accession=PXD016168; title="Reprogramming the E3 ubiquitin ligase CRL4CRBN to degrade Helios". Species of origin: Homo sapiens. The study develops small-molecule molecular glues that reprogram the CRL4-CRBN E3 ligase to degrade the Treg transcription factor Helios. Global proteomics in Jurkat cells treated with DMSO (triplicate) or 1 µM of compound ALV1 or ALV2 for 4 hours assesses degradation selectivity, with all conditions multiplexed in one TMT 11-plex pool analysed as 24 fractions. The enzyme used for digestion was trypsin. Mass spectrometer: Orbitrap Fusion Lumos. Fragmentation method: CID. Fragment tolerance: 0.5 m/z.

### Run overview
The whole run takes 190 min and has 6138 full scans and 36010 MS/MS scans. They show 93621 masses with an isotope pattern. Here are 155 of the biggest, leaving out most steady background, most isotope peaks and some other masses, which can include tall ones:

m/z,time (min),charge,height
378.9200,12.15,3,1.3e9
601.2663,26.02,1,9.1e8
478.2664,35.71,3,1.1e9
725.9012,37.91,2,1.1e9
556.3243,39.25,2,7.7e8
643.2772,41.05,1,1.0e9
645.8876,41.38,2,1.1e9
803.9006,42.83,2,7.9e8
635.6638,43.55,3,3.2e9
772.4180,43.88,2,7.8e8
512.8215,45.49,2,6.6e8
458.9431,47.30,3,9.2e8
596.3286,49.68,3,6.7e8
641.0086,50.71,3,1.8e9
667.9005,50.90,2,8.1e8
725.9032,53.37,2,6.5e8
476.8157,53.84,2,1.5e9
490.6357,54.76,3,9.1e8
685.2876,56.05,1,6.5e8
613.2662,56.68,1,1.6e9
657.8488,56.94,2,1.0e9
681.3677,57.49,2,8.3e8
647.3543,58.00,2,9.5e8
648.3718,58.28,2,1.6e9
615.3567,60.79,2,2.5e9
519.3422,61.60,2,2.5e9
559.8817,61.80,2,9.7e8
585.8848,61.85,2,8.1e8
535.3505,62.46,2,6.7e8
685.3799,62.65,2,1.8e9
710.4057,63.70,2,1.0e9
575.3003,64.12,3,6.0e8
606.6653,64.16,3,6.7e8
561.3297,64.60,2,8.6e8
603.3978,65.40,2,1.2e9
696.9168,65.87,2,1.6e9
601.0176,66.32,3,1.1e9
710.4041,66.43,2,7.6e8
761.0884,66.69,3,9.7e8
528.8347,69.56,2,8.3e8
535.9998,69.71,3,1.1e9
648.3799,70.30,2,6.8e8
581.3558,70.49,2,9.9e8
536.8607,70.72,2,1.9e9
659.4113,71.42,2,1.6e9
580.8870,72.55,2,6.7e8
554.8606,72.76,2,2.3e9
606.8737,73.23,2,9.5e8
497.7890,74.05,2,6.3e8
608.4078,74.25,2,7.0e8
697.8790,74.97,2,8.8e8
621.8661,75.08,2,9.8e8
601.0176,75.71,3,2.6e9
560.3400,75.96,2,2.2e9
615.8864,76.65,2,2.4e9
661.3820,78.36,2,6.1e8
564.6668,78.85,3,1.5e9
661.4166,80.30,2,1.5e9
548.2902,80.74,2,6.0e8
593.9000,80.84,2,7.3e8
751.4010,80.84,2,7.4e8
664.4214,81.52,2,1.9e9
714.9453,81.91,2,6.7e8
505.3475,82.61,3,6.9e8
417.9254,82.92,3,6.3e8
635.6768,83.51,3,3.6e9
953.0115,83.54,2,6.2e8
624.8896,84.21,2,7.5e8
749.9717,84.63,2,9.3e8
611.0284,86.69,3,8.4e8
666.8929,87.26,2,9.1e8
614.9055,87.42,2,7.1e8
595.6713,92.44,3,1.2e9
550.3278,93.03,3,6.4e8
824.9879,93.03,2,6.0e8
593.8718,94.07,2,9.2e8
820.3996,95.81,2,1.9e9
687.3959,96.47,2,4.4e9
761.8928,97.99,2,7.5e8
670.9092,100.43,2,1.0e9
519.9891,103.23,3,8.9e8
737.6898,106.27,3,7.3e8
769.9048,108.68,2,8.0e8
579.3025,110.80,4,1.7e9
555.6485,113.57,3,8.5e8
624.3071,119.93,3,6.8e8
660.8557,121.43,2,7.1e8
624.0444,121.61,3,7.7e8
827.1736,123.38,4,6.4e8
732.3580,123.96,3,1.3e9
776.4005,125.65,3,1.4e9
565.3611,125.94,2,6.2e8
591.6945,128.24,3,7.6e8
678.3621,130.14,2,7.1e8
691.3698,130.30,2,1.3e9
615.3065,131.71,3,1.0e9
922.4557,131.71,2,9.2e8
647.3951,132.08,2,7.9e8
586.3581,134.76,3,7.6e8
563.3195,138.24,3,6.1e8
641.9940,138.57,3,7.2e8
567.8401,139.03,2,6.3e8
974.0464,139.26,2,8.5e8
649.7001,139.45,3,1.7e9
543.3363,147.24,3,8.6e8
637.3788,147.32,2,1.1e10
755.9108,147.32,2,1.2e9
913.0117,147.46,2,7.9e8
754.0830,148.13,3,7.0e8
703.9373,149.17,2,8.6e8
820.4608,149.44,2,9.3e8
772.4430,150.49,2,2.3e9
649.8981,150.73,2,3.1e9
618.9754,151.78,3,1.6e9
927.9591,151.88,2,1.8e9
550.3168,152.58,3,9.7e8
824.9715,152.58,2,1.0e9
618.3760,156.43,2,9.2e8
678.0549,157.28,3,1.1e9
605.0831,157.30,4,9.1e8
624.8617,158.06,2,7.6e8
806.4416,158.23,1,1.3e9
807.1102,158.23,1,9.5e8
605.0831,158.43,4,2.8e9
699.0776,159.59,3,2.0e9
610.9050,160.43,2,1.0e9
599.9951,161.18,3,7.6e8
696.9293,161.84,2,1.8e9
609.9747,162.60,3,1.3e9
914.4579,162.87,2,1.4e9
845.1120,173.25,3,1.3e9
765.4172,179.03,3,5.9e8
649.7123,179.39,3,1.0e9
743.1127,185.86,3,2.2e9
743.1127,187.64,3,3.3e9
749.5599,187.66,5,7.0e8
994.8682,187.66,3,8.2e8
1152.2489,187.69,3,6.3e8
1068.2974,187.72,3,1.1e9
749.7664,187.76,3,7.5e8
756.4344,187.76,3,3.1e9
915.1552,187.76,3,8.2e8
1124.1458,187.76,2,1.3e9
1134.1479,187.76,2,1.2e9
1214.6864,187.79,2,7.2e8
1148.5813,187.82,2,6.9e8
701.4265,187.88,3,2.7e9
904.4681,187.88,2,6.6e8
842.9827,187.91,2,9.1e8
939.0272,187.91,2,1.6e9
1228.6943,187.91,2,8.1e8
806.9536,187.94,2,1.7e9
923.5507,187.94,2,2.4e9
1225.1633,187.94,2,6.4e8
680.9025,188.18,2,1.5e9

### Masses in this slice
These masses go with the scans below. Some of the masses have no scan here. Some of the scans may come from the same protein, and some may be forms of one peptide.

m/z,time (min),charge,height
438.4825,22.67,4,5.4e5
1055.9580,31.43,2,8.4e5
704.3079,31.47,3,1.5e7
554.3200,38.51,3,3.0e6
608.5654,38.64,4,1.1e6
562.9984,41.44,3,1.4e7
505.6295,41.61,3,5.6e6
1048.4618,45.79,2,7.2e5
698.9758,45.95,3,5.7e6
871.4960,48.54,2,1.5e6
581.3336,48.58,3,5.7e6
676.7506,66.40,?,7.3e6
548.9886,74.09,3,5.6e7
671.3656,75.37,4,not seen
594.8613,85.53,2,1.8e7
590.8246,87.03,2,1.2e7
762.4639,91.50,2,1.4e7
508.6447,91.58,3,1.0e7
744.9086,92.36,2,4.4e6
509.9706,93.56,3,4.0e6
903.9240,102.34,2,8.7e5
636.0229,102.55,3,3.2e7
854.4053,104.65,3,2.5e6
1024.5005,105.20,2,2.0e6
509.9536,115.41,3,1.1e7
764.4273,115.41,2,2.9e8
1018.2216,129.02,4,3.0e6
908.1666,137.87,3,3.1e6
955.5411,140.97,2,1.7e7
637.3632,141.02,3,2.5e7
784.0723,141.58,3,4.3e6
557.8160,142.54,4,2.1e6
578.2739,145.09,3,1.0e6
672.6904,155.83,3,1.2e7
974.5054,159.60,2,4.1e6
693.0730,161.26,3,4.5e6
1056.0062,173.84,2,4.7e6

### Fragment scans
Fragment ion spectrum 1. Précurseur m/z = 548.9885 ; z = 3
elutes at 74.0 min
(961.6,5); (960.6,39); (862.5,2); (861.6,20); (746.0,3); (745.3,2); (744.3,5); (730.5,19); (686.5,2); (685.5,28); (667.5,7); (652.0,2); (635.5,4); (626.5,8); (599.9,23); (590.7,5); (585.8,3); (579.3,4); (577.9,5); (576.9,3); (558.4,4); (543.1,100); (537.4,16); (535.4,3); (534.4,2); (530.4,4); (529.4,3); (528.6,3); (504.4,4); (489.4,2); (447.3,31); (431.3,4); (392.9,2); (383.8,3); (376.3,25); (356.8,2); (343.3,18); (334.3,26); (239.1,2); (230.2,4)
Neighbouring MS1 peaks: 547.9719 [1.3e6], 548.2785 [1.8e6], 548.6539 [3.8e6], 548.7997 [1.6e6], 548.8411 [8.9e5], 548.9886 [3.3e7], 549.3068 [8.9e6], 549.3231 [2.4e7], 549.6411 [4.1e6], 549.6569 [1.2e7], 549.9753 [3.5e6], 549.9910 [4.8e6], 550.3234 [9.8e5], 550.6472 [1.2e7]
Sequence: [TMT6plex]-LSVSNMVHTAK[TMT6plex]
Conf.: near certain
Other possibilities: nothing close
Peak labels:
p-H2O^3 543.1
b7 960.6
y2 447.3
y4 685.5
y1 376.3
b6 861.6
b5 730.5
b1 343.3
b10-H2O^2 626.5
y4-H2O 667.5
b7 13C 961.6
b6^2 431.3
b10^2 635.5
y3-H2O 530.4
y5-H2O^2 383.8
b3 529.4
y10^2 652.0
y5^2 392.9
b5-H2O^2 356.8
y4 13C 686.5
b6 13C 862.5

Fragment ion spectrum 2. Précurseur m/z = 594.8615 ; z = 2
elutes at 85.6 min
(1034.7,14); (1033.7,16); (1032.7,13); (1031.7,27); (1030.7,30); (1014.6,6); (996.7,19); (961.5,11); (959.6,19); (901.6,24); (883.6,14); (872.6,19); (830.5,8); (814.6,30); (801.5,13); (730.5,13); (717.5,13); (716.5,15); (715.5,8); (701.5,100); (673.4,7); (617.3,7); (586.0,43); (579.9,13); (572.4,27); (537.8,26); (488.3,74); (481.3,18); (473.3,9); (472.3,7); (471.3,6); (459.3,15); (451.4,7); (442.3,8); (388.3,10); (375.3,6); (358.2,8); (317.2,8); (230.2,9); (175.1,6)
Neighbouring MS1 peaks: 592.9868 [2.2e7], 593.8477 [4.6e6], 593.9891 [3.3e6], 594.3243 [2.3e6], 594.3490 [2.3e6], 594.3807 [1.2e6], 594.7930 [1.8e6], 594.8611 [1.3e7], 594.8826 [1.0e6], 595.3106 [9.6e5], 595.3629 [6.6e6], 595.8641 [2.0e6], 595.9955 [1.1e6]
Sequence: [TMT6plex]-SAALEISLR
Conf.: near certain
Other possibilities: nothing close
Peak labels:
b5 701.5
y4 488.3
p-H2O^2 586.0
b6 814.6
b4 572.4
b7 901.6
y8 872.6
b3 459.3
b7-H2O 883.6
y7 801.5
y6 730.5
b2 388.3
y3-NH3 358.2
b1 317.2
b3-NH3 442.3
y5 617.3
a5 673.4
y1 175.1
y3 375.3
y4-NH3 471.3
b8 1014.6

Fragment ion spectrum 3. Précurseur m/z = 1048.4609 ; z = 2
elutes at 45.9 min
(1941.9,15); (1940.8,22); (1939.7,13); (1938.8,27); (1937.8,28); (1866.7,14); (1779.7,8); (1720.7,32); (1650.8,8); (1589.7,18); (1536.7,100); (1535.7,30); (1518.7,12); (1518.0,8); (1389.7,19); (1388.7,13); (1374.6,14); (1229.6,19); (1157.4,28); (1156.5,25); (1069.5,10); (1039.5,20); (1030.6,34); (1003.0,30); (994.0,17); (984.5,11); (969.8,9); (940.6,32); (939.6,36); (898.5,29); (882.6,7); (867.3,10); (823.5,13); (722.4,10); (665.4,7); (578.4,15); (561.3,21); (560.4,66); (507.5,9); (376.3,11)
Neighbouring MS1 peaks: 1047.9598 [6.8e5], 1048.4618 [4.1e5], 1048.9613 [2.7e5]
Sequence: [TMT6plex]-SQDFC[Carbamidomethyl]C[Carbamidomethyl]EGC[Carbamidomethyl]GSAMK[TMT6plex] via the M+1 peak
Conf.: near certain
Other possibilities: nothing close
Peak labels:
b3 560.4
y7 939.6
y11 1535.7
b7 1156.5
b3 13C 561.3
y3 578.4
y10 1388.7
y11-NH3 1518.7
y1 376.3
b5 867.3
y5 722.4
y2 507.5
y12 1650.8
y6 882.6
y4 665.4

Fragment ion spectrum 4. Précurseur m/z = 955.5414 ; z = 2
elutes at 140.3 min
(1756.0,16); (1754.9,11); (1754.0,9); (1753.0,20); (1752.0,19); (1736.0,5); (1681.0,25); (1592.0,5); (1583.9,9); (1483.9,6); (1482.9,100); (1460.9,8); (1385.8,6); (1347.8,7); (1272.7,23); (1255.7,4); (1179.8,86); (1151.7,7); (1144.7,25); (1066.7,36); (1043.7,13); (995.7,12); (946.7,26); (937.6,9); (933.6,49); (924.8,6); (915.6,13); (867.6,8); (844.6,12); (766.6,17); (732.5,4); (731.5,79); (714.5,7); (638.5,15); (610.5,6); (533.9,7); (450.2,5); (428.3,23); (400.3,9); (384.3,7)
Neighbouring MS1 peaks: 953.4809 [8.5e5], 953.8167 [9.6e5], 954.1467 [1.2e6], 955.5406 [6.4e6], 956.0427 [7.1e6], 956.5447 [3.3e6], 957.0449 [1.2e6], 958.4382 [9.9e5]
Sequence: [TMT6plex]-PTPIQTQAIPAIMSGR
Conf.: near certain
Other possibilities: nothing close
Peak labels:
y14 1482.9
b9 1179.8
y7 731.5
b8 1066.7
p-H2O^2 946.7
y11 1144.7
y12 1272.7
b2 428.3
b5 766.6
b4 638.5
y9 915.6
y10 1043.7
y8 844.6
b7 995.7
a2 400.3
y15 1583.9
b12 1460.9
b6 867.6
y7-NH3 714.5
a9 1151.7
b11 1347.8
y14 13C 1483.9
a4 610.5
y13 1385.8
y4 450.2
b13 1592.0
b15 1736.0
y7 13C 732.5
y12-NH3 1255.7

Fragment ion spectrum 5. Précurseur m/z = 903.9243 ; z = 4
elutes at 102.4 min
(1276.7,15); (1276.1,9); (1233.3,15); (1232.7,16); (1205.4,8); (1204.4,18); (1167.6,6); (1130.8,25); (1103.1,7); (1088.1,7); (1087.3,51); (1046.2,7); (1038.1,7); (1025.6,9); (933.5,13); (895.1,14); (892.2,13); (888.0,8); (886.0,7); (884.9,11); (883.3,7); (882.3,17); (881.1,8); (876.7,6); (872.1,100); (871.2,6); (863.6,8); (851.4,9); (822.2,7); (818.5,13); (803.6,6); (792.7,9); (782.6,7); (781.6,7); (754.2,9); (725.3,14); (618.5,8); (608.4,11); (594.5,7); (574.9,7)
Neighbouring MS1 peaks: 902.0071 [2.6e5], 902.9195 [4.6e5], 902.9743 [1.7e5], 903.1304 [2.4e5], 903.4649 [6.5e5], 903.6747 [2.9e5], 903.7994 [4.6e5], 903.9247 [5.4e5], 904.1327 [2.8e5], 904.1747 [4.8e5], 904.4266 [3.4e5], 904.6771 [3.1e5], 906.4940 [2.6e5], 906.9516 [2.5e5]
Sequence: [TMT6plex]-FGSSPLDQSGFSPSVQSHSHSFNQSSSSQWR via the M+1 peak
Conf.: very likely
Other possibilities: nothing close
Peak labels:
y19^2 1087.3
y20^2 1130.8
y21^2 1204.4
y22^2 1232.7
y19^3 725.3
b6 818.5
b7 933.5
b4 608.4
y23^2 1276.1
y23^3 851.4
y20^3 754.2
b18^2 1038.1
y22^3 822.2

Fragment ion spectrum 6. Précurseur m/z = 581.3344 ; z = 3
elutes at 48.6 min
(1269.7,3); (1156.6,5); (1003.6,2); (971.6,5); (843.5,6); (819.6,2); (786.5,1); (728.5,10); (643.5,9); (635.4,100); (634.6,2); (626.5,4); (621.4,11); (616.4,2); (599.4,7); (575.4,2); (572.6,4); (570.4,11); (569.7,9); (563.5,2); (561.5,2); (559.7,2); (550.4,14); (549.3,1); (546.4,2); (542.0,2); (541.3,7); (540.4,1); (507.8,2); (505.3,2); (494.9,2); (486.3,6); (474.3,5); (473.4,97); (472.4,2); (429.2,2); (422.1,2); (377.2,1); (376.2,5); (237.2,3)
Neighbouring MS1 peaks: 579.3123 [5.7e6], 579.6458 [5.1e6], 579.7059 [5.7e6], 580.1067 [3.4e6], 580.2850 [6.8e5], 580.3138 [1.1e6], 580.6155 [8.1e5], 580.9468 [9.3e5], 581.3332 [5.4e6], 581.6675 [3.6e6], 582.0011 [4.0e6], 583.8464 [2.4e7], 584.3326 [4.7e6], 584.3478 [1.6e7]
Sequence: [TMT6plex]-QQIEDQQGLPK[TMT6plex]
Conf.: near certain
Other possibilities: nothing close
Peak labels:
b9^2 635.4
y2 473.4
b7^2 550.4
b4 728.5
b8-H2O^2 569.7
y4 643.5
b3 599.4
b7-H2O^2 541.3
b2 486.3
b5 843.5
b6 971.6
y2 13C 474.3
y1 376.2
b8 1156.6
y8^2 572.6
y2^2 237.2
b9 1269.7
y1 13C 377.2

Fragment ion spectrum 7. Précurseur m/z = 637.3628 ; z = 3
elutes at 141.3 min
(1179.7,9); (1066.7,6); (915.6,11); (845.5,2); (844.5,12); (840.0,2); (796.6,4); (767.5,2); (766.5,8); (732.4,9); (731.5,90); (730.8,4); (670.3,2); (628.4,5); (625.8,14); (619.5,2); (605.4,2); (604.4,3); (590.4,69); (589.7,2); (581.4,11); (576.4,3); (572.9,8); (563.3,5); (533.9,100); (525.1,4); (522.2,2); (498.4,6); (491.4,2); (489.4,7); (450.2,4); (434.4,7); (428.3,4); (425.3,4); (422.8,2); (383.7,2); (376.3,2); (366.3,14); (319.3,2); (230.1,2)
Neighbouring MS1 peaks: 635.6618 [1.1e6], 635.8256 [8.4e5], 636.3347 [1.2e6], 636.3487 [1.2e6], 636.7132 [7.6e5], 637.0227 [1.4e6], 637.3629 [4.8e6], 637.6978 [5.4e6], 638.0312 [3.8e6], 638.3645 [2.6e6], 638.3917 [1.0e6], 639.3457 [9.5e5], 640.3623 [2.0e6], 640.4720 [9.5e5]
The same neutral mass as scan 4, in a different charge state. Shared peaks include that scan's b2, b5, b8, b9, y4, y7, y8 and y9.
Sequence: [TMT6plex]-PTPIQTQAIPAIMSGR
Conf.: near certain
Other possibilities: nothing close
Peak labels:
b8^2 533.9
y7 731.5
b9^2 590.4
y7^2 366.3
y8 844.5
y9 915.6
b9-H2O^2 581.4
b9 1179.7
y7 13C 732.4
y11^2 572.9
b5 766.5
b8 1066.7
y5 563.3
b8-H2O^2 525.1
b2 428.3
y4 450.2
b13^2 796.6
y8^2 422.8
y8 13C 845.5
b14^2 840.0
b5 13C 767.5
y3 319.3

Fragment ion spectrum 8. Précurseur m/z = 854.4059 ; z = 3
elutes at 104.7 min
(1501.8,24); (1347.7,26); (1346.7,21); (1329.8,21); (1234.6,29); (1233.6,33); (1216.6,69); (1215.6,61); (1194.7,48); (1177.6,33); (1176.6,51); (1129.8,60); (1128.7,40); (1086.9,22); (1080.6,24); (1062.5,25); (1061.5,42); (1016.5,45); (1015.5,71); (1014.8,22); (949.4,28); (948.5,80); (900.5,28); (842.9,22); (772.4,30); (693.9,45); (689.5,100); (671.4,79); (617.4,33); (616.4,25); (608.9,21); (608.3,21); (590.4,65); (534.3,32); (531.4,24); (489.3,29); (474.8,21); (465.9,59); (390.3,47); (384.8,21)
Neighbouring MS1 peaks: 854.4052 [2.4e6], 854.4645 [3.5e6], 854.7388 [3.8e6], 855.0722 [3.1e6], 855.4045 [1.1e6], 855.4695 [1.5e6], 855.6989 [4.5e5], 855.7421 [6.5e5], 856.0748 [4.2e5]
Sequence: [TMT6plex]-C[Carbamidomethyl]PEC[Carbamidomethyl]TAIDGLSLDQTHMVER
Conf.: near certain
Other possibilities: nothing close
Peak labels:
b6 948.5
y5 671.4
y8 1015.5
y10 1215.6
b18^2 1129.8
b8 1176.6
b1 390.3
y8 13C 1016.5
b7 1061.5
y9 1128.7
b8 13C 1177.6
b9^2 617.4
b9 1233.6
y4 534.3
y6 772.4
b9 13C 1234.6
b6 13C 949.4
y7 900.5
b7 13C 1062.5
b3 616.4
b7^2 531.4
b16^2 1014.8
y15^2 842.9
y19^2 1086.9
b10 1346.7
y10^2 608.3
b6^2 474.8

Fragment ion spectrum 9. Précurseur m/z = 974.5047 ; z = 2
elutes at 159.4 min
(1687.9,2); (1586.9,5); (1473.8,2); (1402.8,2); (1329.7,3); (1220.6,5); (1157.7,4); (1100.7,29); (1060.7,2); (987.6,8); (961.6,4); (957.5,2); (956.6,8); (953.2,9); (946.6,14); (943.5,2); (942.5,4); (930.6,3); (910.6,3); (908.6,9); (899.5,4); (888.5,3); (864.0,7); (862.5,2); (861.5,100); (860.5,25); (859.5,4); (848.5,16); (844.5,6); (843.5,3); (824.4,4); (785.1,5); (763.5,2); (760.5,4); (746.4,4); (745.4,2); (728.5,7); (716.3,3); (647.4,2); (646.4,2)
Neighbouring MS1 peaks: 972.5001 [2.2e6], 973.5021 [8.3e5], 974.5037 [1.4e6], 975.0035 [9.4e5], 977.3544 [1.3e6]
Sequence: [TMT6plex]-GITNLC[Carbamidomethyl]VIGGDGSLTGAN
Conf.: near certain
Other possibilities: nothing close
Peak labels:
b8 1100.7
a6 860.5
y10 848.5
b7 987.6
b5 728.5
b14 1586.9
y13 1220.6
y11 961.6
b9 1157.7
y8-H2O 716.3
b11 1329.7
b6 888.5
b13 1473.8
b15 1687.9
y12 1060.7

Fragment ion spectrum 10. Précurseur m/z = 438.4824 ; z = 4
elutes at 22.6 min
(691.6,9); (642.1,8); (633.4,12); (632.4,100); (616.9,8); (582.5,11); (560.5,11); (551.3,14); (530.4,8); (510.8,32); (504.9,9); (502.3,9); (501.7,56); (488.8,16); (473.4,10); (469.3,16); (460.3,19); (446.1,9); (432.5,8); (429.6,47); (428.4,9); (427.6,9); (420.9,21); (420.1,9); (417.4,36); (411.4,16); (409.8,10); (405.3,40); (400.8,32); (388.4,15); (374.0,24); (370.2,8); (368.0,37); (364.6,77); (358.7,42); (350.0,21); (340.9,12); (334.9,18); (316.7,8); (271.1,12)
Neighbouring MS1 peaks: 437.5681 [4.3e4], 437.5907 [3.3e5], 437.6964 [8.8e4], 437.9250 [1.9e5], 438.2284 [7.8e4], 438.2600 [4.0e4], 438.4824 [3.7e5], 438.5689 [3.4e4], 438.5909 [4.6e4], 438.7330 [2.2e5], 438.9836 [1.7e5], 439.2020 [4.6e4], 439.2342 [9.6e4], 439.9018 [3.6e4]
Sequence: [TMT6plex]-TGISHGHTVYVVHD
Conf.: near certain
Other possibilities: nothing close
Peak labels:
y5 632.4
b8^2 510.8
b7^2 460.3
y4 469.3
b2 388.4
y5 13C 633.4
y2 271.1
b9^2 or a4 560.5
y10^2 582.5
a3 473.4
b11^2 691.6
y3 370.2
b10^2 642.1

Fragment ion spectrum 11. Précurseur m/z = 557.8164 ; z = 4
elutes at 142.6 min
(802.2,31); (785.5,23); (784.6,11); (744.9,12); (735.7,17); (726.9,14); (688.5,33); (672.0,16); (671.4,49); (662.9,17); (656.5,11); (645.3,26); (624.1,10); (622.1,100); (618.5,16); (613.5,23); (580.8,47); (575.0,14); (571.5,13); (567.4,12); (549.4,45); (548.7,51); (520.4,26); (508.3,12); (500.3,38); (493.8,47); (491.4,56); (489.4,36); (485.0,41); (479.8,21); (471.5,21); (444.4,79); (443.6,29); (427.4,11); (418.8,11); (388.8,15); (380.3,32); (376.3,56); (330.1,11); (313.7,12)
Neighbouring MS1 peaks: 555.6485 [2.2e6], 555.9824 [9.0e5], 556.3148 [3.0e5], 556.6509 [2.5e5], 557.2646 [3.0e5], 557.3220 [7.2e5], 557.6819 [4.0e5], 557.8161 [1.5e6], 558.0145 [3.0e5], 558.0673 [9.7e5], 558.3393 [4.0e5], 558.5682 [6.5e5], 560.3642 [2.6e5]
Sequence: [TMT6plex]-FMHNQVFIELNHIK[TMT6plex]
Conf.: near certain
Other possibilities: nothing close
Peak labels:
y8^2 622.1
b5^2 444.4
y1 376.3
y7^2 548.7
y9^2 671.4
b6^2 493.8
b12^3 580.8
y2 489.4
b9^2 688.5
b4^2 380.3
b11^2 802.2
b3 645.3
y2-H2O 471.5
y10^2 735.7
y13^3 or b13^3 618.5
b7^2 567.4
b10^2 744.9
b2 508.3
y3^2 313.7
y5^2 427.4
b8^2 624.1

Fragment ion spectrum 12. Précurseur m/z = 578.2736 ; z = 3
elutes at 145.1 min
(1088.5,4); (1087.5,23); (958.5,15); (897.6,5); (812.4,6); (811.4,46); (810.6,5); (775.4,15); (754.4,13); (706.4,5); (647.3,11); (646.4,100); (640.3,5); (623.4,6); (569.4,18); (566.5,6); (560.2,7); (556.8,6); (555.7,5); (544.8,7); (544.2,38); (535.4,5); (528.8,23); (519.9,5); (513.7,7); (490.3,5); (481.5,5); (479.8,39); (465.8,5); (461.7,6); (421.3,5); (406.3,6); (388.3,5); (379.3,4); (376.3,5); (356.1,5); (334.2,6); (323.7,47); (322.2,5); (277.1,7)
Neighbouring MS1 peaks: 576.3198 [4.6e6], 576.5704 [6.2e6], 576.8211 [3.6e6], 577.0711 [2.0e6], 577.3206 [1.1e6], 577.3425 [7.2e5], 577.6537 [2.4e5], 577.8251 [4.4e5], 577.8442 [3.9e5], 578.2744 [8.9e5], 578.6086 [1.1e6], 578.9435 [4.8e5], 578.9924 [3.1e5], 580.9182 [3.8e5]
Sequence: [TMT6plex]-MFDMGFEPQVM[Oxidation]R
Conf.: near certain
Other possibilities: nothing close
Peak labels:
y5 646.4
y5^2 323.7
b5 811.4
b6^2 479.8
b7^2 544.2
b7 1087.5
b6 958.5
y6 775.4
b4 754.4
y5 13C 647.3
y7^2 461.7
b3 623.4
b5 13C 812.4
y3 421.3
y6^2 388.3
y2 322.2
b7-H2O^2 535.4
b10^2 706.4
y6-H2O^2 379.3
b7 13C 1088.5

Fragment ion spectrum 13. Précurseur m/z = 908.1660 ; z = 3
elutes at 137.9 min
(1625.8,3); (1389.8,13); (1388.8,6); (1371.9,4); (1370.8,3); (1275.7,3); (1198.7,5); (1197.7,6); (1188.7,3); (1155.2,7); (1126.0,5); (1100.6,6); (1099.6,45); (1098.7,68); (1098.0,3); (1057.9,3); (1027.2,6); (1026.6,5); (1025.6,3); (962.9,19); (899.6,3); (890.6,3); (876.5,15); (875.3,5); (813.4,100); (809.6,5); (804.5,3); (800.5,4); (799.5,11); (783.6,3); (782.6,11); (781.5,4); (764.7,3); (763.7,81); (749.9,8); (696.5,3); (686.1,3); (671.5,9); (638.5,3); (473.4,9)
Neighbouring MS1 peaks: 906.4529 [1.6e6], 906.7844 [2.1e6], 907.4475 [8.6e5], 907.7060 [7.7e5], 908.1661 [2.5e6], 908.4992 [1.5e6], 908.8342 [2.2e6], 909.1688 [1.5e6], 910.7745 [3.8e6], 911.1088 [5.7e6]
Sequence: [TMT6plex]-NAPALISEYSLHVPSDQPTPK[TMT6plex]
Conf.: near certain
Other possibilities: nothing close
Peak labels:
b13^2 813.4
b12^2 763.7
y8 1098.7
y8 13C 1099.6
b16^2 962.9
y5 799.5
y5-NH3 782.6
y2 473.4
y4 671.5
b11 1388.8
y9 1197.7
y9 13C 1198.7
b6 809.6
b17^2 1026.6
b11-NH3 1371.9
y5 13C 800.5
b11-H2O^2 686.1
y5-NH3 13C 783.6
b5 696.5
b11-H2O 1370.8
b8 1025.6
b10^2 638.5
b10 1275.7
b9 1188.7

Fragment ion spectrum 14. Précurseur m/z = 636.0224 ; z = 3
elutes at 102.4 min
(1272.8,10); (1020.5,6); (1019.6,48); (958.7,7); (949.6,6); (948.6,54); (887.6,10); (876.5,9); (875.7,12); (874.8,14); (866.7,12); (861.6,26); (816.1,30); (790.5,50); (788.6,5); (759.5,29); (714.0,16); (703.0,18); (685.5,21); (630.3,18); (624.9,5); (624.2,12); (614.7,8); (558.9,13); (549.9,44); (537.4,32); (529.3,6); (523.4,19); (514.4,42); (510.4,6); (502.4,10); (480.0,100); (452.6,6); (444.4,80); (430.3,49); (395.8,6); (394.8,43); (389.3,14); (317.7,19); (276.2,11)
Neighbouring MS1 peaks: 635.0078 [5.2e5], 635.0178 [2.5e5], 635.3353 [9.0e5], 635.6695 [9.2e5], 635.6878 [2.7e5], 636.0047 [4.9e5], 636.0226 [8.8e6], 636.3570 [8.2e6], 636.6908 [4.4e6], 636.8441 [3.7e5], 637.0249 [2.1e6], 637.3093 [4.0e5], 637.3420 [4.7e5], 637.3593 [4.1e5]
Sequence: [TMT6plex]-LHGPPGVASAC[Carbamidomethyl]QLLTR
Conf.: near certain
Other possibilities: nothing close
Peak labels:
b8^2 480.0
b7^2 444.4
y8 948.6
y6 790.5
y9 1019.6
b10-H2O^2 549.9
b6^2 394.8
b9-H2O^2 514.4
b3 537.4
b14^2 816.1
b13^2 759.5
y7 861.6
y13^2 685.5
b4^2 317.7
b9^2 523.4
b12^2 703.0
y14^2 714.0
y3 389.3
b10^2 558.9
b15^2 866.7
y2 276.2
y12 1272.8
b7 887.6
y4 502.4
b8 958.7
y9 13C 1020.5
y8 13C 949.6
y9^2 510.4
b6 788.6

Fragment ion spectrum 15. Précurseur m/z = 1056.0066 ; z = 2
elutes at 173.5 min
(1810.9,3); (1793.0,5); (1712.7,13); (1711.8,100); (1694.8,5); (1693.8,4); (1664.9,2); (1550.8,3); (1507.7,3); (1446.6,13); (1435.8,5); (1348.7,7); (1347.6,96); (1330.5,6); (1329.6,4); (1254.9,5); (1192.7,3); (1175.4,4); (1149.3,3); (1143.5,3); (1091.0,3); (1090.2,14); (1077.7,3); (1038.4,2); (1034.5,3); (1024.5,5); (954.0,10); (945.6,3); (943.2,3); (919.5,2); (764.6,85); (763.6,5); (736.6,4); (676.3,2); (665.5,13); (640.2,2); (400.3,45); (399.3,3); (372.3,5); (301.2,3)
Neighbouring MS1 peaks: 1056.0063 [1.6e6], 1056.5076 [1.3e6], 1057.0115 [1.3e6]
Sequence: [TMT6plex]-AVPPAVPTDDGWDNQNW
Conf.: near certain
Other possibilities: nothing close
Peak labels:
y15 1711.8
y11 1347.6
b6 764.6
b2 400.3
y15 13C 1712.7
y12 1446.6
b5 665.5
y11 13C 1348.7
y11-NH3 1330.5
b12 1435.8
a2 372.3
b15 1793.0
y15-H2O 1693.8
y11-H2O 1329.6
a6 736.6
b9 1077.7
b10 1192.7
b8-NH3 945.6
b13 1550.8
y8 1034.5
y16 1810.9
y5 676.3
y7 919.5
b14 1664.9

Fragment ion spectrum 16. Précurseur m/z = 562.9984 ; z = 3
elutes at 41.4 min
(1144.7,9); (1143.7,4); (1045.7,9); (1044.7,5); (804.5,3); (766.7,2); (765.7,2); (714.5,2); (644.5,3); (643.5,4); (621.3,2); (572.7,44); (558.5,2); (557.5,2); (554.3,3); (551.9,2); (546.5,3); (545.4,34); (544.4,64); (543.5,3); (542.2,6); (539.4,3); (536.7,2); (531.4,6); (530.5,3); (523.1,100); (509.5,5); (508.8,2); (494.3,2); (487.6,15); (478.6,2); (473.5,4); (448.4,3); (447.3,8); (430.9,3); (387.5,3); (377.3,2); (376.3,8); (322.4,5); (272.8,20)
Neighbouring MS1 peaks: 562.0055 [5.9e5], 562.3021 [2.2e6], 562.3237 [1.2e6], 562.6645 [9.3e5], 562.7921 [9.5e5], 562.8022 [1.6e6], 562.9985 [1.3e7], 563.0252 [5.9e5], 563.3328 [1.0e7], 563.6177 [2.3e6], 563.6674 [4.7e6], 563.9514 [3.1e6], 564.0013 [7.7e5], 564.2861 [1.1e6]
Sequence: [TMT6plex]-REEESLAVPAK[TMT6plex]
Conf.: near certain
Other possibilities: nothing close
Peak labels:
b7^2 523.1
y3 544.4
b8^2 572.7
y3^2 272.8
b6^2 487.6
y2 447.3
y1 376.3
b7 1044.7
y4^2 322.4
b8 1143.7
y4 643.5
b5^2 430.9
y2 13C 448.4
b4^2 387.5
y1 13C 377.3
y5 714.5

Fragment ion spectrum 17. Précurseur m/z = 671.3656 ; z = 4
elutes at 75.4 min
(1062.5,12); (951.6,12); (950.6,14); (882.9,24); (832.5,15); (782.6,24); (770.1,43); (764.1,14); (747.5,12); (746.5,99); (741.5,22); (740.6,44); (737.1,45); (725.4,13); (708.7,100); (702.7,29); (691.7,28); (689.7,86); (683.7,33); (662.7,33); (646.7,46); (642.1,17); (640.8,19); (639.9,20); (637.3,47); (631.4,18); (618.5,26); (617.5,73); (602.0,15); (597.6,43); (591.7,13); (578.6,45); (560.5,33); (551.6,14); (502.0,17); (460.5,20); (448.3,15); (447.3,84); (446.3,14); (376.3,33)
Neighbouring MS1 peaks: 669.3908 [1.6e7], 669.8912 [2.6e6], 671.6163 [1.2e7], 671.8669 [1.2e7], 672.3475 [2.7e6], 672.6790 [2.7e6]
Against scan 10, the neutral mass is about 931.53 Da heavier. The peaks in common include scan 10's b7^2, b10^2 and b11^2.
Sequence: [TMT6plex]-TGISHGHTVYVVHDGFEGLAK[TMT6plex]
Conf.: near certain
Other possibilities: nothing close
Peak labels:
b18^3 708.7
y5 746.5
b17^3 689.7
y2 447.3
y4 617.5
b16^3 646.7
b14^3 578.6
b15^3 597.6
b20^3 770.1
y1 376.3
y3 560.5
b11^2 691.7
y4 13C 618.5
b6 or y12^2 782.6
y14^2 882.9
b7^2 460.5
b10^2 642.1
y9^2 602.0
y2 13C 448.3
y7 950.6
b5 725.4
b18^2 1062.5
y5 13C 747.5

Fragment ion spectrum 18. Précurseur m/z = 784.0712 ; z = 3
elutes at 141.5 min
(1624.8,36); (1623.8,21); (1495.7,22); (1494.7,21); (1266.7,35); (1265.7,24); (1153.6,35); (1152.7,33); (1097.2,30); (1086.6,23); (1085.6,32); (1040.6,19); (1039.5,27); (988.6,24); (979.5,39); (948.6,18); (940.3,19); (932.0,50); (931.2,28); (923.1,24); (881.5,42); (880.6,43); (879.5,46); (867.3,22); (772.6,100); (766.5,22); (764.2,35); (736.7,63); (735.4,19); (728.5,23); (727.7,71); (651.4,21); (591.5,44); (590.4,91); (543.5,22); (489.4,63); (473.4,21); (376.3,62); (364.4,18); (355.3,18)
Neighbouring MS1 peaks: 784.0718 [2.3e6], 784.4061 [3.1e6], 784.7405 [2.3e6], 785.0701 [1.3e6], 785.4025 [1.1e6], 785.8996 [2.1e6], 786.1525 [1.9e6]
Sequence: [TMT6plex]-YEEIDC[Carbamidomethyl]LINDEHTIK[TMT6plex]
Conf.: near certain
Other possibilities: nothing close
Peak labels:
y3 590.4
y4 727.7
y2 489.4
y10^2 736.7
y1 376.3
b5 879.5
y3 13C 591.5
y14^2 979.5
b7 1152.7
y7 1085.6
b6 1039.5
b8 1265.7
y4 13C 728.5
y7 13C 1086.6
b10 13C 1495.7
y7^2 543.5
b10 1494.7
b11 1623.8
b3 651.4
b6 13C 1040.6
y4^2 364.4

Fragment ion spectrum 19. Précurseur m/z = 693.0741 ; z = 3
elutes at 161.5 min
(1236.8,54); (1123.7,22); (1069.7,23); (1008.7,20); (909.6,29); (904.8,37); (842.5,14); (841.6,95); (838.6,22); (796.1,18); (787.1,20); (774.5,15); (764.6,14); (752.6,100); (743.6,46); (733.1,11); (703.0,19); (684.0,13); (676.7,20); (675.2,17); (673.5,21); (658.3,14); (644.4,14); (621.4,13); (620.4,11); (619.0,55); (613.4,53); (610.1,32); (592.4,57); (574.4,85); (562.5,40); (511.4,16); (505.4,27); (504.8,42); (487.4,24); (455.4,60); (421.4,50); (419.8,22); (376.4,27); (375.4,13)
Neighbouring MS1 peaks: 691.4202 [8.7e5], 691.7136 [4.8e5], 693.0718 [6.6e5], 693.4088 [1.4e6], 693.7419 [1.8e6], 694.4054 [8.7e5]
Sequence: [TMT6plex]-EQWWLSLRLM[Oxidation]LK[TMT6plex]
Conf.: long shot
Other possibilities: nothing close
Peak labels:
b4-H2O 841.6
y8^2 610.1
y1 376.4
b2 487.4
b3 673.5
y9^2 703.0
y10^2 796.1
b4-H2O 13C 842.5
y4^2 375.4

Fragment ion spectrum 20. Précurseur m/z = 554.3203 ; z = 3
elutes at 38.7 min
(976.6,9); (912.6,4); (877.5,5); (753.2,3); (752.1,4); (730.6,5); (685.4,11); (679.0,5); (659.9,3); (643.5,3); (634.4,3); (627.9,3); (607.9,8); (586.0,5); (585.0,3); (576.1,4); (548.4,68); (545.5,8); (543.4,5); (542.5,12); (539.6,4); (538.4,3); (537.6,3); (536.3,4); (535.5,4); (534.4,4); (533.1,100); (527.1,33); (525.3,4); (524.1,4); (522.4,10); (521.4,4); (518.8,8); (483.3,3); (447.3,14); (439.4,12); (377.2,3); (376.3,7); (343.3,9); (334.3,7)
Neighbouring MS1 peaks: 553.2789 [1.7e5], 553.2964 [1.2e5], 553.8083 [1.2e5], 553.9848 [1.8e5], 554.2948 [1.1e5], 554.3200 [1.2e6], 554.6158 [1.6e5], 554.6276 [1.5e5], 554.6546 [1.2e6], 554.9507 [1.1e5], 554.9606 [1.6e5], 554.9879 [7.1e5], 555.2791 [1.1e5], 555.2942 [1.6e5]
Compared with scan 1, the neutral mass is about 16.00 Da heavier. Shared peaks include scan 1's b1, b5, y1, y2 and y4. Moved by the same mass, divided by the ion's charge: scan 1's b6 to 877.5, b6^2 to 439.4, b7 to 976.6, b10^2 to 643.5, y10^2 to 659.9.
Sequence: [TMT6plex]-LSVSNM[Oxidation]VHTAK[TMT6plex]
Conf.: near certain
Other possibilities: nothing close
Peak labels:
y3 548.4
y2 447.3
b6^2 439.4
y4 685.4
b1 343.3
b7 976.6
y1 376.3
b5 730.6
b6 877.5
y10^2 659.9
b10^2 643.5
y1 13C 377.2

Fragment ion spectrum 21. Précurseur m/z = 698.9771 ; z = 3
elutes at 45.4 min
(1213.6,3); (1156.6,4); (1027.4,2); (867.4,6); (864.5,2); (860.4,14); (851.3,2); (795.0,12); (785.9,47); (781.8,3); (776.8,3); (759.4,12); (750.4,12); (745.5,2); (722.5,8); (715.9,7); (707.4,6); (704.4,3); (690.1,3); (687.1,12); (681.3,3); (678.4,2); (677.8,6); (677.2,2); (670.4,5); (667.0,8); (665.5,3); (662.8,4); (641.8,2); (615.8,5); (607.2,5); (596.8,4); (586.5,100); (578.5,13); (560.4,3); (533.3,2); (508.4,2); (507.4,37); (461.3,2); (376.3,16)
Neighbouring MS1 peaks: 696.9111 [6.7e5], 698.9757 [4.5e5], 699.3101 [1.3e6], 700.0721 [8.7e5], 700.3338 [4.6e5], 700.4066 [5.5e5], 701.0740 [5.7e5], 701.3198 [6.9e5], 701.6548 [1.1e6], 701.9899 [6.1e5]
Sequence: [TMT6plex]-SQDFC[Carbamidomethyl]C[Carbamidomethyl]EGC[Carbamidomethyl]GSAMK[TMT6plex]
Conf.: near certain
Other possibilities: nothing close
Peak labels:
b12-H2O^2 785.9
y2 507.4
y1 376.3
b13^2 860.4
y3 578.5
b12^2 795.0
b11^2 or y11-H2O^2 759.4
b11-H2O^2 750.4
b9^2 687.1
y5 722.5
b10^2 715.9
b5 867.4
b4 707.4
b7 1156.6
y4 665.5
y5-H2O 704.4
b8 1213.6
b6 1027.4
b9-H2O^2 678.4
y2 13C 508.4

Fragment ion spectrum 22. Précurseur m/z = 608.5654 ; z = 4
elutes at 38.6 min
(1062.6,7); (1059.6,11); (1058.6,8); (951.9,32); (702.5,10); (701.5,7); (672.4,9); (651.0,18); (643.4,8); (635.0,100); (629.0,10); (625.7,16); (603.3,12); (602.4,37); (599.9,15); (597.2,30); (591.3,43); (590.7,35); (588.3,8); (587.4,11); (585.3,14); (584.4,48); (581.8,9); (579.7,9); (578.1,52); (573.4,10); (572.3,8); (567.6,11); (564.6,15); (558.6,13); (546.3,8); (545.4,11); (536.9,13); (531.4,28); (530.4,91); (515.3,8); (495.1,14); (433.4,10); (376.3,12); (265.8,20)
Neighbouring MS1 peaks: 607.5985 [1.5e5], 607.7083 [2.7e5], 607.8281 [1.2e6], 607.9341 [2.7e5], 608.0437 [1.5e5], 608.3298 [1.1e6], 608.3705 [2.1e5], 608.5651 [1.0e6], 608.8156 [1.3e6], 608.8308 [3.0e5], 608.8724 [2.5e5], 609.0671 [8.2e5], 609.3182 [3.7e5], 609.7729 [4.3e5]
Sequence: [TMT6plex]-GVTDTREPS[Phospho]PGSHSALPGK[TMT6plex]
Conf.: toss-up
Other possibilities: [TMT6plex]-GVTDTREPSPGSHS[Phospho]ALPGK[TMT6plex], long shot; [TMT6plex]-GVTDTREPSPGS[Phospho]HSALPGK[TMT6plex], long shot
Peak labels (first sequence):
b16^3 635.0
y3 530.4
b9-H3PO4^2 or y15-H3PO4^3 578.1
p-H3PO4^4 584.4
b4 602.4
y10^2 590.7
b16^2 951.9
b15^3 597.2
y3 13C 531.4
y3^2 265.8
b7^2 495.1
y1 376.3
b4 13C 603.3
y2 433.4
b14^3 573.4
y4 643.4

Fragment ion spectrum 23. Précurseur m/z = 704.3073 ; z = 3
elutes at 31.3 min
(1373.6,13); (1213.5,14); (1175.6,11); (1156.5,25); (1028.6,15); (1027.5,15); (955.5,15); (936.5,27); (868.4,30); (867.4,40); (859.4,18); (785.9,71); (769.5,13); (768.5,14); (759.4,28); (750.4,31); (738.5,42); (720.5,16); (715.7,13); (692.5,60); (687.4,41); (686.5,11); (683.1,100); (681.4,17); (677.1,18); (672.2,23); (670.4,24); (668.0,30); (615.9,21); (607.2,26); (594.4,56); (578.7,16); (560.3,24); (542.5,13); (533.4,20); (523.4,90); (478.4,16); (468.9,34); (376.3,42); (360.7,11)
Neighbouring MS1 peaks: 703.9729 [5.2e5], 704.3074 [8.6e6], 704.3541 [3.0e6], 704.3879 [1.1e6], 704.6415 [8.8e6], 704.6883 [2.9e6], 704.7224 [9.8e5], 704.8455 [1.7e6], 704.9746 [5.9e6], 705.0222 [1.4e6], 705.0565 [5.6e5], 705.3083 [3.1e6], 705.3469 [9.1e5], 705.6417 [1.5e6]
Compared with scan 21, this peptide measures about 15.99 Da heavier. Shared peaks include that scan's b5, b6, b7, b8, b9^2, b10^2 and y1. Shifted by that mass: scan 21's y2 to 523.4, y3 to 594.4, y4 to 681.4, y5 to 738.5.
Sequence: [TMT6plex]-SQDFC[Carbamidomethyl]C[Carbamidomethyl]EGC[Carbamidomethyl]GSAM[Oxidation]K[TMT6plex]
Conf.: near certain
Other possibilities: nothing close
Peak labels:
y2 523.4
b12-H2O^2 785.9
y3 594.4
y1 376.3
y5 738.5
b9^2 687.4
b5 867.4
b11-H2O^2 750.4
b11^2 759.4
b8^2 607.2
b7 1156.5
b3 560.3
b13-H2O^2 859.4
y4 681.4
y5-H2O 720.5
y7^2 478.4
b7^2 578.7
b6 1027.5
y7 955.5
b8 1213.5
b10^2 715.7
b9 1373.6

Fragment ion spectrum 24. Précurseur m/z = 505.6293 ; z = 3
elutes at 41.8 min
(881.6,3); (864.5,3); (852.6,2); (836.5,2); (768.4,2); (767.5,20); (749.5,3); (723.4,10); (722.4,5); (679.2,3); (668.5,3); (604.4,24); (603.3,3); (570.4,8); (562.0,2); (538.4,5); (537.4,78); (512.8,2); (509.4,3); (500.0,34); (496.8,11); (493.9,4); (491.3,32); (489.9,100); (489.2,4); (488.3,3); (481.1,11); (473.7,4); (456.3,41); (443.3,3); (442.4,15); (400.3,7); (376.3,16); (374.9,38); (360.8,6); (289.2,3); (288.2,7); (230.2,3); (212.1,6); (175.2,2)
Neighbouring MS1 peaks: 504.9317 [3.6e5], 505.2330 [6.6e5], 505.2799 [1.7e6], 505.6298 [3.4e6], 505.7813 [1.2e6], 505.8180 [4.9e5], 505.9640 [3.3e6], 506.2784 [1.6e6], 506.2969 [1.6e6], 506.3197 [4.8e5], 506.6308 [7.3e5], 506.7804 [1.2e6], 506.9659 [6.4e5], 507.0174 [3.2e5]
Sequence: [TMT6plex]-AVHPNYLDK[TMT6plex]
Conf.: near certain
Other possibilities: nothing close
Peak labels:
y6^2 489.9
b3 537.4
b6^2 456.3
b5^2 374.9
p-H2O^3 500.0
y2 491.3
y3 604.4
y4 767.5
y1 376.3
y6-H2O^2 or y6-NH3^2 481.1
b8^2 570.4
b2 400.3
b3 13C 538.4
a3 509.4
y5 881.6
y5-NH3 864.5
y4 13C 768.4
b7^2 512.8

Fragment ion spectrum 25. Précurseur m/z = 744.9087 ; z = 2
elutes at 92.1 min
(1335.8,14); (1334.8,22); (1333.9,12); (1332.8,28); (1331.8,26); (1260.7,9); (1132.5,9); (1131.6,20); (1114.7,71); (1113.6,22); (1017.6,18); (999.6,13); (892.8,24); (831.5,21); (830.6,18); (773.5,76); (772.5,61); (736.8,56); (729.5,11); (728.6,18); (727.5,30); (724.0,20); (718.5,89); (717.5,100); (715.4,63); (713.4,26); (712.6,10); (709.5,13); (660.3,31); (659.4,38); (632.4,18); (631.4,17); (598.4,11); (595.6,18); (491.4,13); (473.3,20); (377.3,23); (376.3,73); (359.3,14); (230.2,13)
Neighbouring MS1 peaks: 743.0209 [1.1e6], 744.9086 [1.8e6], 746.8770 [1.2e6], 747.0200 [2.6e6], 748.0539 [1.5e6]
Sequence: [TMT6plex]-ENWLPEDK[TMT6plex]
Conf.: near certain
Other possibilities: nothing close
Peak labels:
y4 717.5
y1 376.3
b4 772.5
p-NH3^2 736.8
b3 659.4
y1 13C 377.3
b7 1113.6
b2 473.3
y5 830.6
a3 631.4
b1 or y1-NH3 359.3
y6-NH3 999.6
y2 491.4

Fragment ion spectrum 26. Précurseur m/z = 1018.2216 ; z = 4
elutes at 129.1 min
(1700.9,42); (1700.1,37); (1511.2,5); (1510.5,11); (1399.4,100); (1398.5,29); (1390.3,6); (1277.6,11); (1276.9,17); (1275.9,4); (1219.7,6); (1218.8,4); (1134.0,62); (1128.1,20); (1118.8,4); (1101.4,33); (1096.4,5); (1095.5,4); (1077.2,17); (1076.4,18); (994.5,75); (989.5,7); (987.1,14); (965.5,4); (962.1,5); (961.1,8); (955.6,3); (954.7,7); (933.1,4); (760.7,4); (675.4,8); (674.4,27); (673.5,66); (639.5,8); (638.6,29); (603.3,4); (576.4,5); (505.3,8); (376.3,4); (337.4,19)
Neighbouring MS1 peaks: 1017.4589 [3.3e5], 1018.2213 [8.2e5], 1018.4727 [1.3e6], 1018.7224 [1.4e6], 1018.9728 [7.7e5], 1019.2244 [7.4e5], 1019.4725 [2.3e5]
Sequence: [TMT6plex]-DFC[Carbamidomethyl]VHGGAGGGAGSSGGSSSQTPSTDPFPGS[Phospho]PAIPAEK[TMT6plex]
Conf.: very likely
Other possibilities: nothing close
Peak labels:
y4 673.5
y35-H2O^2 1700.9
y34-H2O^3 1101.4
b28^2 1398.5
y10^2 638.6
y4 13C 674.4
y4^2 337.4
b22^2 1076.4
y2 505.3
y7 954.7
y3 576.4
y12^2 760.7
b25^2 1218.8
y19^2 1118.8
y1 376.3
y7 13C 955.6

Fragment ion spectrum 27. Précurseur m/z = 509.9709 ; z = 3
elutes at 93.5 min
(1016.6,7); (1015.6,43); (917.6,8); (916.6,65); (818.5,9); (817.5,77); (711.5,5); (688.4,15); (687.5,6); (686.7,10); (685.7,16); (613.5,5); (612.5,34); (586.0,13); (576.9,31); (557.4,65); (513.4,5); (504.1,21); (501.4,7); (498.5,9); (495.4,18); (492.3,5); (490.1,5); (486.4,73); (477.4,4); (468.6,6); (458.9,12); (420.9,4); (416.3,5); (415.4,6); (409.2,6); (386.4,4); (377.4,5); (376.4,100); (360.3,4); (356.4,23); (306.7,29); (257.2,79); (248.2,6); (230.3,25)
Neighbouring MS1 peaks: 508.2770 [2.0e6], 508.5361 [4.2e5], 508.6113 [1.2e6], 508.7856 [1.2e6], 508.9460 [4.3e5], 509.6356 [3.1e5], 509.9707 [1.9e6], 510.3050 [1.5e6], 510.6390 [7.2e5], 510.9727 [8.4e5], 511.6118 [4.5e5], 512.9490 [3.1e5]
Sequence: [TMT6plex]-VLDMEVVHK[TMT6plex]
Conf.: near certain
Other possibilities: nothing close
Peak labels:
y1 376.4
y2^2 257.2
b5 817.5
y6^2 486.4
b6 916.6
b3 557.4
b7 1015.6
y3 612.5
b8^2 576.9
y3^2 306.7
y4^2 356.4
p-H2O^3 504.1
y2-H2O 495.4
b4 688.4
b6^2 458.9
b5 13C 818.5
b6 13C 917.6
b7 13C 1016.6
b5^2 409.2
y1 13C 377.4
y2 513.4
y4 711.5
y3 13C 613.5
y6-H2O^2 477.4
y5^2 420.9

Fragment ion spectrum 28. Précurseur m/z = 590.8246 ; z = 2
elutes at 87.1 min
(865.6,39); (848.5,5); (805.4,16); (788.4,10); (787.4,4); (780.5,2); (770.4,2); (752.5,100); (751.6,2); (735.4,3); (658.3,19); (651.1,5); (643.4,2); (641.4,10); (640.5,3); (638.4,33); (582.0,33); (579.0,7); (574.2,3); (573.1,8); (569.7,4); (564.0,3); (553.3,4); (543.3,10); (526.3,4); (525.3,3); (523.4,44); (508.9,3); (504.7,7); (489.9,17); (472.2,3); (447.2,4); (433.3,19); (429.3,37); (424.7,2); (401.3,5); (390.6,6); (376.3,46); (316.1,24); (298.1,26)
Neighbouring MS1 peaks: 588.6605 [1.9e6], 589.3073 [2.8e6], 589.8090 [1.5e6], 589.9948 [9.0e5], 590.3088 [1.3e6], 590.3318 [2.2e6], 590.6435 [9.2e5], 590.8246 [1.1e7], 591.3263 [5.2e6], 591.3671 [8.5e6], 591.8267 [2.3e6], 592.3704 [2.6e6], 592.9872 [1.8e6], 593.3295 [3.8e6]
Sequence: DSIINDFK[TMT6plex]
Conf.: near certain
Other possibilities: nothing close
Peak labels:
y4 752.5
y1 376.3
y2 523.4
y5 865.6
b4 429.3
p-H2O^2 582.0
y3 638.4
b3-H2O 298.1
b3 316.1
b6 658.3
y5^2 433.3
y6^2 489.9
b7 805.4
b7-NH3 788.4
b5 543.3
b6-NH3 641.4
a4 401.3
y5-NH3 848.5
b7-H2O 787.4
b5-NH3 526.3
y4-NH3 735.4
b5-H2O 525.3

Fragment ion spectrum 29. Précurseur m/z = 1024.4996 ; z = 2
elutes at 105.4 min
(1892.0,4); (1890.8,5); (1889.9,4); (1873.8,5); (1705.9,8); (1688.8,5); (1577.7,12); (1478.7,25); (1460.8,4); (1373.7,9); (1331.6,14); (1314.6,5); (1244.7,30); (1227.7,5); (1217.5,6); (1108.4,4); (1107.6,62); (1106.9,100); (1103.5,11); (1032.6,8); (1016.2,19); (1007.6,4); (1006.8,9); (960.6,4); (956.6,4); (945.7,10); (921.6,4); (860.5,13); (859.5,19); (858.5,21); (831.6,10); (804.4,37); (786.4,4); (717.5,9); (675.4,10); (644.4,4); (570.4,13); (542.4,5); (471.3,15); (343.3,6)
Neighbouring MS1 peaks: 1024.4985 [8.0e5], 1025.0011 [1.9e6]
Sequence: [TMT6plex]-LQVFNNSPDESSYYR
Conf.: near certain
Other possibilities: nothing close
Peak labels:
y6 804.4
b9 1244.7
y12 1478.7
b2 471.3
y11 1331.6
b3 570.4
y13 1577.7
y9 1103.5
b5 831.6
y5 675.4
b6 945.7
b10 1373.7
b4 717.5
y14 1705.9
b7 1032.6
b1 343.3
y10 1217.5
b9-NH3 1227.7
y14-NH3 1688.8
a3 542.4
b14 1873.8
y11-NH3 1314.6
y6-H2O 786.4

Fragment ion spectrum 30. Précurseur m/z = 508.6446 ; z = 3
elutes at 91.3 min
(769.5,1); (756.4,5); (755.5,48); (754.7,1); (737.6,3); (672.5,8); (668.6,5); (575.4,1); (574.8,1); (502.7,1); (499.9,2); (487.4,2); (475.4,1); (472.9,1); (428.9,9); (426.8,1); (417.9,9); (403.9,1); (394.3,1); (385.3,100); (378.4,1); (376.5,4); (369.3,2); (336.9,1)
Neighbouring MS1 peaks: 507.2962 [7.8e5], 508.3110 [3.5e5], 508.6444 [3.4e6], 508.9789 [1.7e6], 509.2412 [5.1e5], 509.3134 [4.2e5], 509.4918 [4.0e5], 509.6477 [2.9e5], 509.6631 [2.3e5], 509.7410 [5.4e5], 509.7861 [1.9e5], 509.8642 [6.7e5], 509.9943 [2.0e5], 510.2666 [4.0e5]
Sequence: [TMT6plex]-DIPLSPPAQK[TMT6plex]
Conf.: near certain
Other possibilities: nothing close
Peak labels:
y5^2 385.3
b5 755.5
b6-H2O^2 417.9
y6^2 428.9
y4 672.5
b5 13C 756.4
b4 668.6
b5-H2O 737.6
y5 769.5

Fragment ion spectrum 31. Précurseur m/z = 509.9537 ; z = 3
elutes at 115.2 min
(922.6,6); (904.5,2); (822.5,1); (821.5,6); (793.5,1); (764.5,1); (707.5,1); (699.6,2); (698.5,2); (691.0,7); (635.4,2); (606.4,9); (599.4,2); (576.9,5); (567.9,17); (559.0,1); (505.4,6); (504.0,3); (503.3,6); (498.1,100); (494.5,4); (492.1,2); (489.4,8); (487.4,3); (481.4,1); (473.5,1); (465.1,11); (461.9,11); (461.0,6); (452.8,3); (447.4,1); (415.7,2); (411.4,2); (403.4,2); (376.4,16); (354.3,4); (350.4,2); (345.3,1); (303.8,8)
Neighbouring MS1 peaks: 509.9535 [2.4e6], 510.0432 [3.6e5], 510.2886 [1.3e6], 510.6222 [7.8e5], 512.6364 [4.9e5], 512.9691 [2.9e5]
Sequence: [TMT6plex]-LYEWTTEK[TMT6plex]
Conf.: near certain
Other possibilities: nothing close
Peak labels:
b7-H2O^2 567.9
y1 376.4
b5^2 461.9
y3 606.4
y3^2 303.8
y2 505.4
b4 821.5
b5 922.6
b7^2 576.9
y4^2 354.3
b5-H2O^2 452.8
y2-H2O 487.4
b4^2 411.4
b5-H2O 904.5
b3 635.4
y4 707.5
b4 13C 822.5

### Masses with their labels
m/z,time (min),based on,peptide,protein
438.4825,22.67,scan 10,[TMT6plex]-TGISHGHTVYVVHD,PFKL
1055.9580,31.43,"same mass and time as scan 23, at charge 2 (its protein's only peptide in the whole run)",[TMT6plex]-SQDFC[Carbamidomethyl]C[Carbamidomethyl]EGC[Carbamidomethyl]GSAM[Oxidation]K[TMT6plex],UBE2J1 (rests on one peptide)
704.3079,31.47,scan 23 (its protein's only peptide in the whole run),[TMT6plex]-SQDFC[Carbamidomethyl]C[Carbamidomethyl]EGC[Carbamidomethyl]GSAM[Oxidation]K[TMT6plex],UBE2J1 (rests on one peptide)
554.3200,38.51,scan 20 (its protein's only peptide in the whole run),[TMT6plex]-LSVSNM[Oxidation]VHTAK[TMT6plex],RAB3GAP1 (rests on one peptide)
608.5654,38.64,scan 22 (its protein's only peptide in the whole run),[TMT6plex]-GVTDTREPS[Phospho]PGSHSALPGK[TMT6plex] (site uncertain),CEP72 (rests on one peptide)
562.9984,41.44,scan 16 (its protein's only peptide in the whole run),[TMT6plex]-REEESLAVPAK[TMT6plex],C19orf47 (rests on one peptide)
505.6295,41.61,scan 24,[TMT6plex]-AVHPNYLDK[TMT6plex],DNPEP
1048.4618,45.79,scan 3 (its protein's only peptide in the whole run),[TMT6plex]-SQDFC[Carbamidomethyl]C[Carbamidomethyl]EGC[Carbamidomethyl]GSAMK[TMT6plex] via the M+1 peak,UBE2J1 (rests on one peptide)
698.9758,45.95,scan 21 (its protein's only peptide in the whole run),[TMT6plex]-SQDFC[Carbamidomethyl]C[Carbamidomethyl]EGC[Carbamidomethyl]GSAMK[TMT6plex],UBE2J1 (rests on one peptide)
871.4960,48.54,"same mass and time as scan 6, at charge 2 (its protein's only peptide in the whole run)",[TMT6plex]-QQIEDQQGLPK[TMT6plex],OASL (rests on one peptide)
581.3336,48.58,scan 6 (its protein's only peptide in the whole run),[TMT6plex]-QQIEDQQGLPK[TMT6plex],OASL (rests on one peptide)
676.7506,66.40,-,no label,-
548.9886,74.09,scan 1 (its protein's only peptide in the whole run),[TMT6plex]-LSVSNMVHTAK[TMT6plex],RAB3GAP1 (rests on one peptide)
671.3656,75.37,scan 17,[TMT6plex]-TGISHGHTVYVVHDGFEGLAK[TMT6plex],PFKL
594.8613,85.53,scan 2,[TMT6plex]-SAALEISLR,ARHGAP25
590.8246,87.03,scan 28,DSIINDFK[TMT6plex],DDX46
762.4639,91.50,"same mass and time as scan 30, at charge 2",[TMT6plex]-DIPLSPPAQK[TMT6plex],ARHGAP25
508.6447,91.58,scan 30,[TMT6plex]-DIPLSPPAQK[TMT6plex],ARHGAP25
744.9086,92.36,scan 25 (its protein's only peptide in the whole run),[TMT6plex]-ENWLPEDK[TMT6plex],MDM2 (rests on one peptide)
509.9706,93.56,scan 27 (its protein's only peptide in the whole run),[TMT6plex]-VLDMEVVHK[TMT6plex],DONSON (rests on one peptide)
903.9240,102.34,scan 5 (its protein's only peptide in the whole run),[TMT6plex]-FGSSPLDQSGFSPSVQSHSHSFNQSSSSQWR via the M+1 peak,RBM7 (rests on one peptide)
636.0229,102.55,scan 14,[TMT6plex]-LHGPPGVASAC[Carbamidomethyl]QLLTR,INTS5
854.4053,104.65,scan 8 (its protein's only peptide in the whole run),[TMT6plex]-C[Carbamidomethyl]PEC[Carbamidomethyl]TAIDGLSLDQTHMVER,EXT2 (rests on one peptide)
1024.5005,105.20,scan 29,[TMT6plex]-LQVFNNSPDESSYYR,SEC23A (or a close relative)
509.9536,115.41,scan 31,[TMT6plex]-LYEWTTEK[TMT6plex],DDB1
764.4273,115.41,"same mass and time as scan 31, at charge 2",[TMT6plex]-LYEWTTEK[TMT6plex],DDB1
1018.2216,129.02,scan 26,[TMT6plex]-DFC[Carbamidomethyl]VHGGAGGGAGSSGGSSSQTPSTDPFPGS[Phospho]PAIPAEK[TMT6plex],INTS5
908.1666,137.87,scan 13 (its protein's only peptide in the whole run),[TMT6plex]-NAPALISEYSLHVPSDQPTPK[TMT6plex],ITPRIP (rests on one peptide)
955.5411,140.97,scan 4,[TMT6plex]-PTPIQTQAIPAIMSGR,DDX46
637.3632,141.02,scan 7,[TMT6plex]-PTPIQTQAIPAIMSGR,DDX46
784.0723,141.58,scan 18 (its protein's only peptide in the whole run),[TMT6plex]-YEEIDC[Carbamidomethyl]LINDEHTIK[TMT6plex],GLCE (rests on one peptide)
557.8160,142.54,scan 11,[TMT6plex]-FMHNQVFIELNHIK[TMT6plex],MADD
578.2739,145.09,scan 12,[TMT6plex]-MFDMGFEPQVM[Oxidation]R,DDX46
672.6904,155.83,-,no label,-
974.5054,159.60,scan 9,[TMT6plex]-GITNLC[Carbamidomethyl]VIGGDGSLTGAN,PFKL (or a close relative)
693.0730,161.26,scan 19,[TMT6plex]-EQWWLSLRLM[Oxidation]LK[TMT6plex] (only a guess),"PFKL, if the peptide is right"
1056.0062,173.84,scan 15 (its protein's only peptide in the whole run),[TMT6plex]-AVPPAVPTDDGWDNQNW,ARFGAP1 (rests on one peptide)

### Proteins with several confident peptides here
- Scans 2 and 30: 2 peptides of Rho GTPase-activating protein 25 (ARHGAP25, P42331). These scans cover residues 358-367 and 603-611 of its 645 residues.
- Scans 4, 7, 12 and 28: 3 peptides of Probable ATP-dependent RNA helicase DDX46 (DDX46, Q7L014). These scans cover residues 395-410, 534-545 and 659-666 of its 1031 residues.
- Scans 9, 10 and 17: 3 peptides of ATP-dependent 6-phosphofructokinase, liver type (PFKL, P17858). These scans cover residues 109-126 and 424-444 of its 780 residues. 1 of the peptides could also come from a close relative. Scan 19 may belong here too.
- Scans 14 and 26: 2 peptides of Integrator complex subunit 5 (INTS5, Q6P9B9). These scans cover residues 249-286 and 661-676 of its 1019 residues.